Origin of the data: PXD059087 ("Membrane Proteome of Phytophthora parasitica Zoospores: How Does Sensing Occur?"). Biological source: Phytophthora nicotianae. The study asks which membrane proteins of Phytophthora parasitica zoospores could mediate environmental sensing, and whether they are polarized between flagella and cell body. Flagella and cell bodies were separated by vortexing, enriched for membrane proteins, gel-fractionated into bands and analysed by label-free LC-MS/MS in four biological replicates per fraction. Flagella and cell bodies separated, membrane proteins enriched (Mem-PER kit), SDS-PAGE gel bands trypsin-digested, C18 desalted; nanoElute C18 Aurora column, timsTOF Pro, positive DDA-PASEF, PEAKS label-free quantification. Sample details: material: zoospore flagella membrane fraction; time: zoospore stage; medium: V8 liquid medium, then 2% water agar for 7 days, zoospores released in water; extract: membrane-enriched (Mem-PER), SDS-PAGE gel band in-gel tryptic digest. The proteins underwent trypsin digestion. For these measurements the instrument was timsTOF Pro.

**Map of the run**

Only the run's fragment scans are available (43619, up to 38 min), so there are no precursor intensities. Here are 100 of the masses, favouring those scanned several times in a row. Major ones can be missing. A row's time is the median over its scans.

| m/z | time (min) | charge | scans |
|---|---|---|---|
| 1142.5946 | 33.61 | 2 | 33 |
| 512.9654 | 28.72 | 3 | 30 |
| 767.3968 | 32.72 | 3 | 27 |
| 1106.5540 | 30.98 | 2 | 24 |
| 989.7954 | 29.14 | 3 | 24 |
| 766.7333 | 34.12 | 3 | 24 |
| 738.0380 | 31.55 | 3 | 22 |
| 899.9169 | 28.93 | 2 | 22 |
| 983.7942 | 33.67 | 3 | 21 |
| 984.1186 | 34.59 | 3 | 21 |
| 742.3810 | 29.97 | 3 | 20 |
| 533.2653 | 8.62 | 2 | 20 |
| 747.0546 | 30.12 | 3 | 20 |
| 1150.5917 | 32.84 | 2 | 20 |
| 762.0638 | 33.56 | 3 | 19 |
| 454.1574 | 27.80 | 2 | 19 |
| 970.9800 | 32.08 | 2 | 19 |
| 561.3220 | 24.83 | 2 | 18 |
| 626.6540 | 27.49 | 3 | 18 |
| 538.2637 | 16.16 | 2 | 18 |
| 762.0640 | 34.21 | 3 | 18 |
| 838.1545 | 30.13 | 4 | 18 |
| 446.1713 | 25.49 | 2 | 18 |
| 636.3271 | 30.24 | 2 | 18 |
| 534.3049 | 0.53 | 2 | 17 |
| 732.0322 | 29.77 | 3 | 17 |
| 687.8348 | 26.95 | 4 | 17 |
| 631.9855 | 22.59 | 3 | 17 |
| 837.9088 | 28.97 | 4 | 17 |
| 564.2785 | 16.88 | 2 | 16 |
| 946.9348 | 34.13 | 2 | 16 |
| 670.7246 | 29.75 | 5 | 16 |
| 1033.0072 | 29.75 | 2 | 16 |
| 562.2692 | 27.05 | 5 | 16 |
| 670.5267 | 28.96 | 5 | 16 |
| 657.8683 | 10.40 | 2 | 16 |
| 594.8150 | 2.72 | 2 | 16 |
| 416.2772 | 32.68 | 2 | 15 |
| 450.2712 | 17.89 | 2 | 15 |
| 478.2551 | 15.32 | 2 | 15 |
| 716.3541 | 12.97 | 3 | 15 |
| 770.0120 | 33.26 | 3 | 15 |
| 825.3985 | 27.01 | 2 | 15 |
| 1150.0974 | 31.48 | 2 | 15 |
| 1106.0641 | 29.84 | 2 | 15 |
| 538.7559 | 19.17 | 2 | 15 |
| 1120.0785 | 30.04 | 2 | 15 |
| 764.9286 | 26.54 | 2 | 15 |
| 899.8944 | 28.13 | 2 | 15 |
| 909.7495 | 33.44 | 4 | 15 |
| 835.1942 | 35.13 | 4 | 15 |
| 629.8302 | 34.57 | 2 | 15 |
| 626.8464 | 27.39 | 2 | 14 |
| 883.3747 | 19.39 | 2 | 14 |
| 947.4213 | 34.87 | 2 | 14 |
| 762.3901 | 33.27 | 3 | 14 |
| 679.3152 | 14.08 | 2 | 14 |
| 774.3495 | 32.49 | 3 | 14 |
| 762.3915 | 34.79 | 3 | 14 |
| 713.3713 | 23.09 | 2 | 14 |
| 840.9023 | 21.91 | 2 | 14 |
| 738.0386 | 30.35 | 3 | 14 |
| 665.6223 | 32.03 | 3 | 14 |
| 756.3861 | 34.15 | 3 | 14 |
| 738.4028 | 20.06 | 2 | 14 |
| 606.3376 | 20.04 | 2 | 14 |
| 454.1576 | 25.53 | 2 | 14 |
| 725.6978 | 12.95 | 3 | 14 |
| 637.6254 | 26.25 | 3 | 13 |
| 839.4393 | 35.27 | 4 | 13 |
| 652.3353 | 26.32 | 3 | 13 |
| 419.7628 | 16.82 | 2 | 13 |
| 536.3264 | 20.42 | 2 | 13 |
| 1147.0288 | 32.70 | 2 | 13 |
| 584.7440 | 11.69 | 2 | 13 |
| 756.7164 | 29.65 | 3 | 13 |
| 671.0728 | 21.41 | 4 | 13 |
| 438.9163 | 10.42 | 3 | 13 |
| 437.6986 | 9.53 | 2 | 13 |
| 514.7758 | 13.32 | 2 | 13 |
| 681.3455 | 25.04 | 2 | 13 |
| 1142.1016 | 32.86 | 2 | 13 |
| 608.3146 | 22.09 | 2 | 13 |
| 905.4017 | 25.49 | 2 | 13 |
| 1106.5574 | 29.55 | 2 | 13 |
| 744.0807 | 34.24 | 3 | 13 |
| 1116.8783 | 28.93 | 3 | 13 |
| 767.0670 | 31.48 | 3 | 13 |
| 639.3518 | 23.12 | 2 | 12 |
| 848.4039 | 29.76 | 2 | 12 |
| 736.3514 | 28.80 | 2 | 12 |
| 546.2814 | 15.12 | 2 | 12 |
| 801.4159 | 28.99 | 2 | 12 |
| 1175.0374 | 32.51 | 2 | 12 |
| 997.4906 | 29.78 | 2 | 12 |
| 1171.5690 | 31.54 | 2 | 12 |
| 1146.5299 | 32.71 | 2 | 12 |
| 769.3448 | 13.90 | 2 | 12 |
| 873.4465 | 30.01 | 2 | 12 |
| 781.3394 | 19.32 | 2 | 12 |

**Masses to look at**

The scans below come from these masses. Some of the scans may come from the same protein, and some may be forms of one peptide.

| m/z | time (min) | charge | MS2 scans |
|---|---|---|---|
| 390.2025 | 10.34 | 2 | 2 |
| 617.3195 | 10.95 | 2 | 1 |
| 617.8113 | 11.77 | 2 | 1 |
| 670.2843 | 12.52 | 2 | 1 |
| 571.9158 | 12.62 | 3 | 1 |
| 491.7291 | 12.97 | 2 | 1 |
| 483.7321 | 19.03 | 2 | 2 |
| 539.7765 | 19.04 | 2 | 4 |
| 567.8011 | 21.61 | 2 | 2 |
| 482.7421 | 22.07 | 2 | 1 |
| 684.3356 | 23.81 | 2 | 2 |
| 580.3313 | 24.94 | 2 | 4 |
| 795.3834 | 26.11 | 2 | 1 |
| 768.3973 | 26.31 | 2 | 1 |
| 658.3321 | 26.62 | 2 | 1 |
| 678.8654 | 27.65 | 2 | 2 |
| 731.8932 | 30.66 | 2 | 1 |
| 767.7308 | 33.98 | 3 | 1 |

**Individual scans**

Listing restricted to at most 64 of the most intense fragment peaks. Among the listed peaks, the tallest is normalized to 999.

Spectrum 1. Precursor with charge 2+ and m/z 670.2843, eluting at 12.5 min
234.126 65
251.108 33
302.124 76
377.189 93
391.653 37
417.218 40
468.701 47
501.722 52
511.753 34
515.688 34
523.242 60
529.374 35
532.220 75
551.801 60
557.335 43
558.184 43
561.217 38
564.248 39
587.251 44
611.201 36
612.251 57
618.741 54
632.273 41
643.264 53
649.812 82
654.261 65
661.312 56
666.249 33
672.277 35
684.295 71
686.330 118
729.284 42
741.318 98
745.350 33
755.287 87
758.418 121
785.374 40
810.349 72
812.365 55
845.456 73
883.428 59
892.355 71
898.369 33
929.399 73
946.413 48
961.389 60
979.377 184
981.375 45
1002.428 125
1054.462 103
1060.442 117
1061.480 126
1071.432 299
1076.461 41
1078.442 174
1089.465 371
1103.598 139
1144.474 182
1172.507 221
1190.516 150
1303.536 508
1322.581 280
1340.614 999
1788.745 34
Fragment annotation:
- b11, 1089.47
- b11-H2O, 1071.43
- b12-H2O, 1172.51
- y10, 979.38
- y11, 1078.44
- b12, 1190.52
- b10, 1002.43
- b6, 686.33
- y11-H2O, 1060.44
- y8, 755.29
- y9, 892.36
- a2, 234.13
- y10-H2O, 961.39
- b8-H2O, 812.37
- b10²⁺, 501.72
- b12-NH3²⁺, 587.25
- y2, 251.11
Potential peptides:
- NFVSHTGSDGSTM (99%)

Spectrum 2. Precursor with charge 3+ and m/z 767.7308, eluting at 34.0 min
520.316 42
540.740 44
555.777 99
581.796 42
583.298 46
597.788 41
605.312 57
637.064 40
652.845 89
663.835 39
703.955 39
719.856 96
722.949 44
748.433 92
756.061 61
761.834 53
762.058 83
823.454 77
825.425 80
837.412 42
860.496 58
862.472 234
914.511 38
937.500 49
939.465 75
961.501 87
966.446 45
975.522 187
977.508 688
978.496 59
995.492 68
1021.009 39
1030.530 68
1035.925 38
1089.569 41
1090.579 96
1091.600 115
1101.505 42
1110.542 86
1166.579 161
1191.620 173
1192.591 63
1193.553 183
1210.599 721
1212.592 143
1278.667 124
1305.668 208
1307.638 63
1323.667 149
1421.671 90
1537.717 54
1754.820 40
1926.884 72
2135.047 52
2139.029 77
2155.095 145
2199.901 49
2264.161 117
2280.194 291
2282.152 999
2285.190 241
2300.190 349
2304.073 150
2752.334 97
Fragment annotation: no assignments
Potential peptides: no confident match

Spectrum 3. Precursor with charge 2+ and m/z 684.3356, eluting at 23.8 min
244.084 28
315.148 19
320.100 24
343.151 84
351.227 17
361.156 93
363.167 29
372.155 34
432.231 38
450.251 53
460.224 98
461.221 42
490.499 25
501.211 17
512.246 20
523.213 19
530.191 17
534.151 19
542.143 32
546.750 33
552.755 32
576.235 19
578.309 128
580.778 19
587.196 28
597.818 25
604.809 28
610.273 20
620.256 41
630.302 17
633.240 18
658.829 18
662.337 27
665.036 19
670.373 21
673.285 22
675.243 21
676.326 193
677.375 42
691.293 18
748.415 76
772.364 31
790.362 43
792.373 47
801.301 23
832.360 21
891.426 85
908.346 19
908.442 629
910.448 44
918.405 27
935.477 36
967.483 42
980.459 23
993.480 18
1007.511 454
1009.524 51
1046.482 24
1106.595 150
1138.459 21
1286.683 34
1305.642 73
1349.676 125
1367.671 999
Fragment annotation:
- precursor, 1367.67
- y7, 908.44
- y8, 1007.51
- y9, 1106.60
- y4, 578.31
- b4, 460.22
- b3, 361.16
- y7-NH3, 891.43
- y6, 748.42
- y3, 450.25
- b7, 790.36
- y5, 677.38
- b5, 620.26
- a4, 432.23
- b9, 1046.48
- b6-H2O, 673.29
- b6, 691.29
Potential peptides:
- C[Carbamidomethyl]TVVC[Carbamidomethyl]AVQQFR (99%)

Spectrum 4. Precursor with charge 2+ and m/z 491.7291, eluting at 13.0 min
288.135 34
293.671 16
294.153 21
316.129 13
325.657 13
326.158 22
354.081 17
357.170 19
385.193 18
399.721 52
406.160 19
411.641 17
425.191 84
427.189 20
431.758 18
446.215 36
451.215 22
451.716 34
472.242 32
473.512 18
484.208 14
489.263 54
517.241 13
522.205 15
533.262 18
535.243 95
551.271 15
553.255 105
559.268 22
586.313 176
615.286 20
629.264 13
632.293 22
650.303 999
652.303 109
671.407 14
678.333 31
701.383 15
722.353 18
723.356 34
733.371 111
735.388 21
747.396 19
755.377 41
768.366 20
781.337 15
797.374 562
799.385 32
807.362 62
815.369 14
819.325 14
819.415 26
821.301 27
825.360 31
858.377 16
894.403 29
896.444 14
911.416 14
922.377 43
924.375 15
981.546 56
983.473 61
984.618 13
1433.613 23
Fragment annotation:
- y5, 650.30
- y6, 797.37
- y6-CH4SO, 733.37
- y4, 553.26
- y4-H2O, 535.24
- y3, 425.19
- y7-NH3, 894.40
- y2, 294.15
- b7-NH3, 819.33
- y7, 911.42
- y5²⁺, 325.66
- b3-NH3, 316.13
Potential peptides:
- ANFPQMM[Oxidation]K (90%)
- ANFPQM[Oxidation]MK (10%)
Same sequence; the site is what is uncertain.

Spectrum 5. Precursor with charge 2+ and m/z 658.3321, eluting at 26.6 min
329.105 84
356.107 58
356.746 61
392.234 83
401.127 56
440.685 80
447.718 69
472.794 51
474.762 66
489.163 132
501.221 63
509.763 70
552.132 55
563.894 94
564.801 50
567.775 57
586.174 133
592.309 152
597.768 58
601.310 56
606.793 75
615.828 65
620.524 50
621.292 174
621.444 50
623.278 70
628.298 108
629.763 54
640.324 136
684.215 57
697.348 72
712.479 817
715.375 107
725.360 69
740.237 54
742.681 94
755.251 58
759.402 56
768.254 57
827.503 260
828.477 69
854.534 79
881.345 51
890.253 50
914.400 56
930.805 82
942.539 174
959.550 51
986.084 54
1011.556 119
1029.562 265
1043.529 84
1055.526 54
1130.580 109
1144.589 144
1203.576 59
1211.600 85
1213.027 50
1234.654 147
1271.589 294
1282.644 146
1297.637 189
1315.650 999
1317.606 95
Fragment annotation:
- y6, 712.48
- y9, 1029.56
- y7, 827.50
- y8, 942.54
- y11-H2O²⁺, 592.31
- y10, 1144.59
- b6-H2O, 586.17
- b5, 489.16
- y9-H2O, 1011.56
- y6²⁺, 356.75
- b7-NH3, 684.22
- y11²⁺, 601.31
Potential peptides:
- NGDSDDPTLLIR (99%)

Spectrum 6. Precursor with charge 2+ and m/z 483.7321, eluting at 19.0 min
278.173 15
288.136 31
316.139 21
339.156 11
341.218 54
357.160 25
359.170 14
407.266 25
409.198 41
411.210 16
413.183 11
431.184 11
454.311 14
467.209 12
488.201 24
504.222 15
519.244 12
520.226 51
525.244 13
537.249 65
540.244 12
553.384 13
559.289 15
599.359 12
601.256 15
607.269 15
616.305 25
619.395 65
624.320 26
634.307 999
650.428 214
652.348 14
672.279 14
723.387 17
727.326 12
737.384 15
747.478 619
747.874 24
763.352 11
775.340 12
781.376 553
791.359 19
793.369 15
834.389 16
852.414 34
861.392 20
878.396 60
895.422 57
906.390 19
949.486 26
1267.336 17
Against scan 4, the neutral mass is about 15.99 Da lighter. Moved by the same mass: scan 4's y3 to 409.20, y4 to 537.25, y5 to 634.31, y6 to 781.38, y7 to 895.42.
Fragment annotation:
- y5, 634.31
- y6, 781.38
- y4, 537.25
- y7-NH3, 878.40
- y7, 895.42
- y4-NH3, 520.23
- y3, 409.20
- int(PQM), 357.16
- int(PQMM), 488.20
- b6-NH3, 672.28
- int(NFP), 359.17
- y4-H2O, 519.24
- b4-NH3, 413.18
Potential peptides:
- ANFPQMMK (99%)

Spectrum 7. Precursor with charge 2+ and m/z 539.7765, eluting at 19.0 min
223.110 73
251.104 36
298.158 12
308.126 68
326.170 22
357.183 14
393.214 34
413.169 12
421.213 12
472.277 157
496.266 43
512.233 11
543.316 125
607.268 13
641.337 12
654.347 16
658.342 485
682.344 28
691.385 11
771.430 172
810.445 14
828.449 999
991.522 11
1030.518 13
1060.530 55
Fragment annotation:
- y8, 828.45
- y6, 658.34
- y7, 771.43
- y4, 472.28
- y5, 543.32
- a2, 223.11
- b3, 308.13
- y9²⁺, 496.27
- b2, 251.10
- a4, 393.21
- int(PEV), 326.17
- y8-H2O, 810.45
- b6, 607.27
- b4, 421.21
- int(DAPE), 413.17
- y9, 991.52
Potential peptides:
- SYGIDAPEVK (99%)

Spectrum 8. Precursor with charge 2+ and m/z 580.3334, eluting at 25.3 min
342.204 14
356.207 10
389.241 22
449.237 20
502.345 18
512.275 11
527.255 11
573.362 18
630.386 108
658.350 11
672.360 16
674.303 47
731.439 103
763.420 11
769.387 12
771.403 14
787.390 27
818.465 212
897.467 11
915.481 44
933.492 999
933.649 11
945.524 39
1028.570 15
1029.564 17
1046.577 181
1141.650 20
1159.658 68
Fragment annotation:
- y9, 933.49
- y8, 818.47
- y10, 1046.58
- y6, 630.39
- y7, 731.44
- precursor, 1159.66
- y9-H2O, 915.48
- y3, 389.24
- y5, 573.36
- y10-H2O, 1028.57
- b3, 342.20
- b7, 658.35
- b5-H2O, 512.28
Potential peptides:
- IIDSTGALELK (50%)
- IIDSTGALEIK (50%)
Leucine and isoleucine cannot be told apart here.

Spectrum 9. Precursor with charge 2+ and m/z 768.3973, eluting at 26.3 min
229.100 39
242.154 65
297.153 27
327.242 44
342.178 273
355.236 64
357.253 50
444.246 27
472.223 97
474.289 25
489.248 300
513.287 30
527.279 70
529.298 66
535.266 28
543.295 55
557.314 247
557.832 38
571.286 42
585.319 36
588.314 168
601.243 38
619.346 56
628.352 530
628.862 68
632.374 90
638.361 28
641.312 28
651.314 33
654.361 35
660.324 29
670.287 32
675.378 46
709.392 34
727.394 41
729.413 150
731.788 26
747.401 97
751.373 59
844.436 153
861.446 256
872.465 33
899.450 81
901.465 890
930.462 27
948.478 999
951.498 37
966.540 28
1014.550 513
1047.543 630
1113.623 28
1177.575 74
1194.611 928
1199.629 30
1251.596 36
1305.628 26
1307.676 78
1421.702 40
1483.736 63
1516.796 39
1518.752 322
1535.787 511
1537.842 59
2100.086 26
Fragment annotation:
- y9, 948.48
- y11, 1194.61
- y10, 1047.54
- precursor, 1535.79
- b4, 489.25
- b3, 342.18
- y8, 861.45
- b5, 588.31
- b4-NH3, 472.22
- y7, 747.40
- y6, 632.37
- y11-NH3, 1177.58
- b5-NH3, 571.29
- y12²⁺, 654.36
- y9-H2O, 930.46
Potential peptides:
- NNIFVSNDTATALR (99%)

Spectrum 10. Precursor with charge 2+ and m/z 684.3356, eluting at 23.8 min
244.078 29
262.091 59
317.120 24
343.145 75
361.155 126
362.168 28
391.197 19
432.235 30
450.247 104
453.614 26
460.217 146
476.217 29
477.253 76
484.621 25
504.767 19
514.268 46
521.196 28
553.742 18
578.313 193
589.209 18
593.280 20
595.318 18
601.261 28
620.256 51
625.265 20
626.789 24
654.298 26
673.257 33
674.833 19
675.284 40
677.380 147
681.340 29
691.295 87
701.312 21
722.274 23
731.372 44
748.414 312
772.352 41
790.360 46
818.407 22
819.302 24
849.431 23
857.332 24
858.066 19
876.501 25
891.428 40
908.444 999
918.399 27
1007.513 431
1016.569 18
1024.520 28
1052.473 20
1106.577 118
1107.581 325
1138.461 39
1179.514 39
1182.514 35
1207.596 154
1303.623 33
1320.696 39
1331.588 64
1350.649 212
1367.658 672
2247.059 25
Same precursor as scan 3 and at about the same time. The peaks in common include that scan's b7, y3, y4, y5, y6, y7, y8 and y9.
Fragment annotation:
- y7, 908.44
- precursor, 1367.66
- y8, 1007.51
- y6, 748.41
- y4, 578.31
- y5, 677.38
- b3, 361.16
- y9, 1106.58
- y3, 450.25
- b6, 691.30
- b3-H2O, 343.15
- b5, 620.26
- b7, 790.36
- b7-H2O, 772.35
- y7-NH3, 891.43
- y3-H2O, 432.24
- b2-H2O, 244.08
- y10-H2O²⁺, 595.32
Potential peptides:
- C[Carbamidomethyl]TVVC[Carbamidomethyl]AVQQFR (99%)

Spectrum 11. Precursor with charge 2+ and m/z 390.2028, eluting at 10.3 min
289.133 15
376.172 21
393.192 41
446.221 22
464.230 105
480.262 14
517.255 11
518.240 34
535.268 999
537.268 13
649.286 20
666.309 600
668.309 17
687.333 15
Fragment annotation:
- y5, 535.27
- y6, 666.31
- y4, 464.23
- y3, 393.19
- y5-NH3, 518.24
- y4-H2O, 446.22
- y3-NH3, 376.17
- y6-NH3, 649.29
- y2-NH3, 289.13
- y5-H2O, 517.26
Potential peptides:
- LMAASMR (99%)

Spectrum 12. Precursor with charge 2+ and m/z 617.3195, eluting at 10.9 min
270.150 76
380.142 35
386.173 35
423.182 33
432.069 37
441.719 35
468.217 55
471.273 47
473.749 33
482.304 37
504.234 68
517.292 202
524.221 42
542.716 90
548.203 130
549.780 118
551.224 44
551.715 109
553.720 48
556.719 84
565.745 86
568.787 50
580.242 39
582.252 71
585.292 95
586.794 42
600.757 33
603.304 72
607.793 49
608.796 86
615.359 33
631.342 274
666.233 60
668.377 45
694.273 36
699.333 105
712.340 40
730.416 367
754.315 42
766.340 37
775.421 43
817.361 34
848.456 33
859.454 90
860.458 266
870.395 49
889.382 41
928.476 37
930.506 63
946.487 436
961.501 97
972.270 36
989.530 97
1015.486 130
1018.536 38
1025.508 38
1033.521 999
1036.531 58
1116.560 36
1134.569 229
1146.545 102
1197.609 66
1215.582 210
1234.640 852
Fragment annotation:
- y10, 1033.52
- y9, 946.49
- y7, 730.42
- y6, 631.34
- y11, 1134.57
- y5, 517.29
- b7-H2O, 699.33
- b6-H2O, 585.29
- y8, 859.45
- b3-H2O, 270.15
- b6, 603.30
- b5, 504.23
- b9, 889.38
- y9-H2O, 928.48
- y11-H2O, 1116.56
- y9²⁺, 473.75
Potential peptides:
- VTSSEVNGDVVK (99%)

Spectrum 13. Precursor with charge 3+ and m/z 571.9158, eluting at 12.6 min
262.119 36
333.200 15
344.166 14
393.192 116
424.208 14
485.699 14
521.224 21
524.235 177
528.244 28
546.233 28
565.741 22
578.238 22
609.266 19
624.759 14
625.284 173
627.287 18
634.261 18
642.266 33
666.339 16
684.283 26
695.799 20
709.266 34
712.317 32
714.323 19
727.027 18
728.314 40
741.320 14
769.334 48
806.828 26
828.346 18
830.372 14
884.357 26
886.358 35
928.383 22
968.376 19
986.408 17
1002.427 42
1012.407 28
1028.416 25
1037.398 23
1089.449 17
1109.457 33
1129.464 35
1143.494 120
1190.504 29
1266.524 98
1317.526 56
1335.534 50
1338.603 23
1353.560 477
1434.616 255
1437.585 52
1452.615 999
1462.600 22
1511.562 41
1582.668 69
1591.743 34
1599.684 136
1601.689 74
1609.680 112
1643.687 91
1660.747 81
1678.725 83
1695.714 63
Compared with scan 1, this peptide measures about 374.17 Da heavier. The peaks in common include scan 1's b10, b11 and b12. Shifted by that mass: that scan's y2 to 625.28 (y5 here), y8 to 1129.46 (y11 here), y9 to 1266.52 (y12 here), y10 to 1353.56 (y13 here), y11 to 1452.62 (y14 here).
Fragment annotation:
- y14, 1452.62
- y13, 1353.56
- y14-H2O, 1434.62
- y4, 524.24
- y5, 625.28
- y15, 1599.68
- y3, 393.19
- y12, 1266.52
- y15-NH3, 1582.67
- y13-H2O, 1335.53
- y7, 769.33
- b10, 1002.43
- b2, 262.12
- y11, 1129.46
- y6, 712.32
- b12, 1190.50
- y8, 884.36
- y10, 1028.42
- b9-NH3, 928.38
- b14-H2O²⁺, 695.80
- b11, 1089.45
- b8, 830.37
- b3-NH3, 344.17
- y12-H2O²⁺, 624.76
Potential peptides:
- NFVSHTGSDGSTMSMR (99%)

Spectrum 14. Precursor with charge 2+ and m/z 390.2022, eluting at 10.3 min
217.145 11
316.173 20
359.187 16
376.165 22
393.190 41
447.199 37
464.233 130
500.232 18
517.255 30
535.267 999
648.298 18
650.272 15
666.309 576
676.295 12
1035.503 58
The same precursor as scan 11 and at about the same time. Shared peaks include that scan's y3, y4, y5 and y6.
Fragment annotation:
- y5, 535.27
- y6, 666.31
- y4, 464.23
- y3, 393.19
- y4-NH3, 447.20
- y5-H2O, 517.26
- y3-NH3, 376.17
- b3, 316.17
- y6-H2O, 648.30
Potential peptides:
- LMAASMR (99%)

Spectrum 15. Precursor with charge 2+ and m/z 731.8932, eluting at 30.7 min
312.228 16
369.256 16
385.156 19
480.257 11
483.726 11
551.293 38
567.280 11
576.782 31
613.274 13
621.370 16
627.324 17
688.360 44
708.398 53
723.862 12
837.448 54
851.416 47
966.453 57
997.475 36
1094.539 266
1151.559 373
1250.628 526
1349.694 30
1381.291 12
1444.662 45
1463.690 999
Fragment annotation:
- y11, 1250.63
- y10, 1151.56
- y9, 1094.54
- y7, 837.45
- y6, 708.40
- y8, 997.48
- y12, 1349.69
- y5, 621.37
- b3, 312.23
- b4, 369.26
- y10-H2O²⁺, 567.28
Potential peptides:
- IVVGPC[Carbamidomethyl]ESSVFLR (99%)

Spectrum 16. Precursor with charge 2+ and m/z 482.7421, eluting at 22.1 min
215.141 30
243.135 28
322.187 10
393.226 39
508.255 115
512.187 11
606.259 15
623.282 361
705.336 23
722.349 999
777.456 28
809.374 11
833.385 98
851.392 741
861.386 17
Fragment annotation:
- y6, 722.35
- y7, 851.39
- y5, 623.28
- y4, 508.26
- y7-H2O, 833.39
- y3, 393.23
- a2, 215.14
- b2, 243.14
- y5-NH3, 606.26
- y2, 322.19
Potential peptides:
- IEVDDAFR (99%)

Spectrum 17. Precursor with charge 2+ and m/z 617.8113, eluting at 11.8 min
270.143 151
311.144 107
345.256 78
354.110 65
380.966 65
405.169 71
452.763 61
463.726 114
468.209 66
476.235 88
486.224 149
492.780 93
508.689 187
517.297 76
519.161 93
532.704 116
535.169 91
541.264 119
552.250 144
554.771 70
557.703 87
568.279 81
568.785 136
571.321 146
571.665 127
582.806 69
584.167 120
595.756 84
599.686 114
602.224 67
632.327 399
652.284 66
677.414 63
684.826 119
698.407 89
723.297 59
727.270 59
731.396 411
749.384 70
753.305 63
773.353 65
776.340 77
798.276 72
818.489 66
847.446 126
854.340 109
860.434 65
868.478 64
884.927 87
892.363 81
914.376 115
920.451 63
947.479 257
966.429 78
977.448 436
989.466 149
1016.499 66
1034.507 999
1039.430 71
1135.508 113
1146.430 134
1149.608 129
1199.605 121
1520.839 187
Against scan 12, this peptide measures about 0.98 Da heavier. Recurring here: that scan's y5. Moved by the same mass: that scan's y6 to 632.33, y7 to 731.40, y8 to 860.43, y9 to 947.48, y10 to 1034.51.
Fragment annotation:
- y10, 1034.51
- y7, 731.40
- y6, 632.33
- y9, 947.48
- b3-H2O, 270.14
- b5-H2O, 486.22
- y11²⁺, 568.28
- y3, 345.26
- y5, 517.30
- y10-H2O, 1016.50
- y8, 860.43
Potential peptides:
- VTSSEVN[Deamidated]GDVVK (99%)

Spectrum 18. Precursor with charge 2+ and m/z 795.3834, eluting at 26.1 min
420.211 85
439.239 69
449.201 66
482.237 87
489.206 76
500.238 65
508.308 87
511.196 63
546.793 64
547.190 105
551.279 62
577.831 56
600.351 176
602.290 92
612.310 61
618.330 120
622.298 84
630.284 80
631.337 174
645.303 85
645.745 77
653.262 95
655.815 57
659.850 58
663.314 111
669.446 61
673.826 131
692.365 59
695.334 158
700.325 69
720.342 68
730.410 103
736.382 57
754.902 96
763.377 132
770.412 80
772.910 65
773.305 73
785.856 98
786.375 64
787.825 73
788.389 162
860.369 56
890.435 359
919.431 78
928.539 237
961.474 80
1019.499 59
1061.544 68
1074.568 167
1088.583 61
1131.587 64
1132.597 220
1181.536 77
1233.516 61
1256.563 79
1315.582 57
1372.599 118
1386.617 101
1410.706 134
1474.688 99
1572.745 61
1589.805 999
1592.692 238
Fragment annotation:
- y8, 890.44
- y6, 631.34
- y10, 1074.57
- y13²⁺, 695.33
- y7, 730.41
- b13, 1386.62
- y12-NH3²⁺, 622.30
- y9, 961.47
- b7, 700.33
- precursor-H2O²⁺, 786.38
- y11, 1131.59
- b12, 1315.58
Potential peptides:
- AEEEGIAC[Carbamidomethyl]VENIAGK (99%)

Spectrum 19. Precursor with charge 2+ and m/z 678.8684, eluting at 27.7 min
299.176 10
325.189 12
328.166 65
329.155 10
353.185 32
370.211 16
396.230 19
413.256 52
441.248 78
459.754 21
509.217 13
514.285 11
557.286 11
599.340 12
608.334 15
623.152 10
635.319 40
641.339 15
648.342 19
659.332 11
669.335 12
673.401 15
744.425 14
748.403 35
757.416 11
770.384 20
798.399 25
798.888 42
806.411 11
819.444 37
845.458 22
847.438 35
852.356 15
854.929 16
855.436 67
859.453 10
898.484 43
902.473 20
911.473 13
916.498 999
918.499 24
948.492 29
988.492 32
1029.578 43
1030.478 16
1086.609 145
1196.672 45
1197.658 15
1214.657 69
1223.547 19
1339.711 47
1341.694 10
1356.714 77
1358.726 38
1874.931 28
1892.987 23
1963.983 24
Fragment annotation:
- y8, 916.50
- y10, 1086.61
- b5, 441.25
- y11, 1214.66
- b4, 328.17
- a5, 413.26
- y11-H2O, 1196.67
- y8-H2O, 898.48
- y9, 1029.58
- y5, 635.32
- y7, 819.44
- y6, 748.40
- int(AQGL), 370.21
- y11-NH3, 1197.66
Potential peptides:
- AAQGLPALC[Carbamidomethyl]LNTK (99%)
Probable co-eluting peptide: AAAILGEHNAVEDANLDLAK, charge 3, m/z 679.02; its peaks: y7 744.43, y8 859.45, b10 948.49, y18 1892.99

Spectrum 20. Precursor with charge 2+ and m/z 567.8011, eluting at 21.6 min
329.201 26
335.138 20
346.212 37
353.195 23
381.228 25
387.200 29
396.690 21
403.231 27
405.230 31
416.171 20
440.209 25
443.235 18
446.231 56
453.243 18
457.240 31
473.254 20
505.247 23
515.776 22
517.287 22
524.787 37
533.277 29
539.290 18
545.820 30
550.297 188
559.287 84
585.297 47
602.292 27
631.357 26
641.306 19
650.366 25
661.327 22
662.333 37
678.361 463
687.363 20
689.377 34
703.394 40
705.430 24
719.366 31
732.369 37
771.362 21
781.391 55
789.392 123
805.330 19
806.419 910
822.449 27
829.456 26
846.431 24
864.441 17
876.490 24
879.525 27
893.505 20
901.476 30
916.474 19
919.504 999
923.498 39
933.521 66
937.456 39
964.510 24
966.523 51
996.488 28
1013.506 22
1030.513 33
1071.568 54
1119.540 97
Fragment annotation:
- y7, 919.50
- y6, 806.42
- y5, 678.36
- y4, 550.30
- y6-NH3, 789.39
- precursor-NH3²⁺, 559.29
- b5, 585.30
- b6, 732.37
- b4, 457.24
- y7-H2O, 901.48
- y4-NH3, 533.28
- y3, 403.23
- b4-NH3, 440.21
- y8-NH3²⁺, 515.78
- y5-NH3, 661.33
Potential peptides:
- SQIQQFIDR (99%)

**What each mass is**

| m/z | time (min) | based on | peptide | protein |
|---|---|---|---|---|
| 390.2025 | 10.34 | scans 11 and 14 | LMAASMR | Kynurenine formamidase (A0A0W8CQ10) |
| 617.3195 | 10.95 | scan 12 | VTSSEVNGDVVK | Dihydrolipoyl dehydrogenase (W2L0G4) |
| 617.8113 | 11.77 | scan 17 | VTSSEVN[Deamidated]GDVVK | Dihydrolipoyl dehydrogenase (W2L0G4) |
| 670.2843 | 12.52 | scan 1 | NFVSHTGSDGSTM | Kynurenine formamidase (A0A0W8CQ10) |
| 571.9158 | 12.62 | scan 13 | NFVSHTGSDGSTMSMR | Kynurenine formamidase (A0A0W8CQ10) |
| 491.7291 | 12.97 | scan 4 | ANFPQMM[Oxidation]K (site uncertain) | Dihydrolipoyl dehydrogenase (W2L0G4) |
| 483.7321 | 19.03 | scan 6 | ANFPQMMK | Dihydrolipoyl dehydrogenase (W2L0G4) |
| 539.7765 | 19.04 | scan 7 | SYGIDAPEVK | Dihydrolipoyl dehydrogenase (W2L0G4) |
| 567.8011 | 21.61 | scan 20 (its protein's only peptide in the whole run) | SQIQQFIDR | Uncharacterized protein (W2I1H7) (rests on one peptide) |
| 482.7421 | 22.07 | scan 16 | IEVDDAFR | Dihydrolipoyl dehydrogenase (W2L0G4) |
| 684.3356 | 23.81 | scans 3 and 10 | C[Carbamidomethyl]TVVC[Carbamidomethyl]AVQQFR | Protein XRP2 (W2P5V4) |
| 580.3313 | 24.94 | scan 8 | IIDSTGALELK (I or L uncertain) | Dihydrolipoyl dehydrogenase (W2L0G4) |
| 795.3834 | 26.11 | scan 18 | AEEEGIAC[Carbamidomethyl]VENIAGK | Dihydrolipoyl dehydrogenase (W2L0G4) |
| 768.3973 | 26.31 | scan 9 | NNIFVSNDTATALR | Protein XRP2 (W2P5V4) |
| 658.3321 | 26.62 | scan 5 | NGDSDDPTLLIR | Protein XRP2 (W2P5V4) |
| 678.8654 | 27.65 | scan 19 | AAQGLPALC[Carbamidomethyl]LNTK | Kynurenine formamidase (A0A0W8CQ10) |
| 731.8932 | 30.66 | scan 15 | IVVGPC[Carbamidomethyl]ESSVFLR | Protein XRP2 (W2P5V4) |
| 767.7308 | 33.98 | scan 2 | not assigned | - |

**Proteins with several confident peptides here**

- Scans 1, 11, 13, 14 and 19: 4 peptides of Kynurenine formamidase (AM588_10001063, A0A0W8CQ10). These scans cover residues 54-73 and 82-97 of its 220 residues.
- Scans 3, 5, 9, 10 and 15: 4 peptides of Protein XRP2 (L914_00690, W2P5V4). These scans cover residues 98-110, 115-125, 280-291 and 357-370 of its 383 residues.
- Scans 4, 6, 7, 8, 12, 16, 17 and 18: 6 peptides of Dihydrolipoyl dehydrogenase (L917_10500, W2L0G4). These scans cover residues 114-131, 209-219, 286-297, 344-351 and 373-387 of its 515 residues.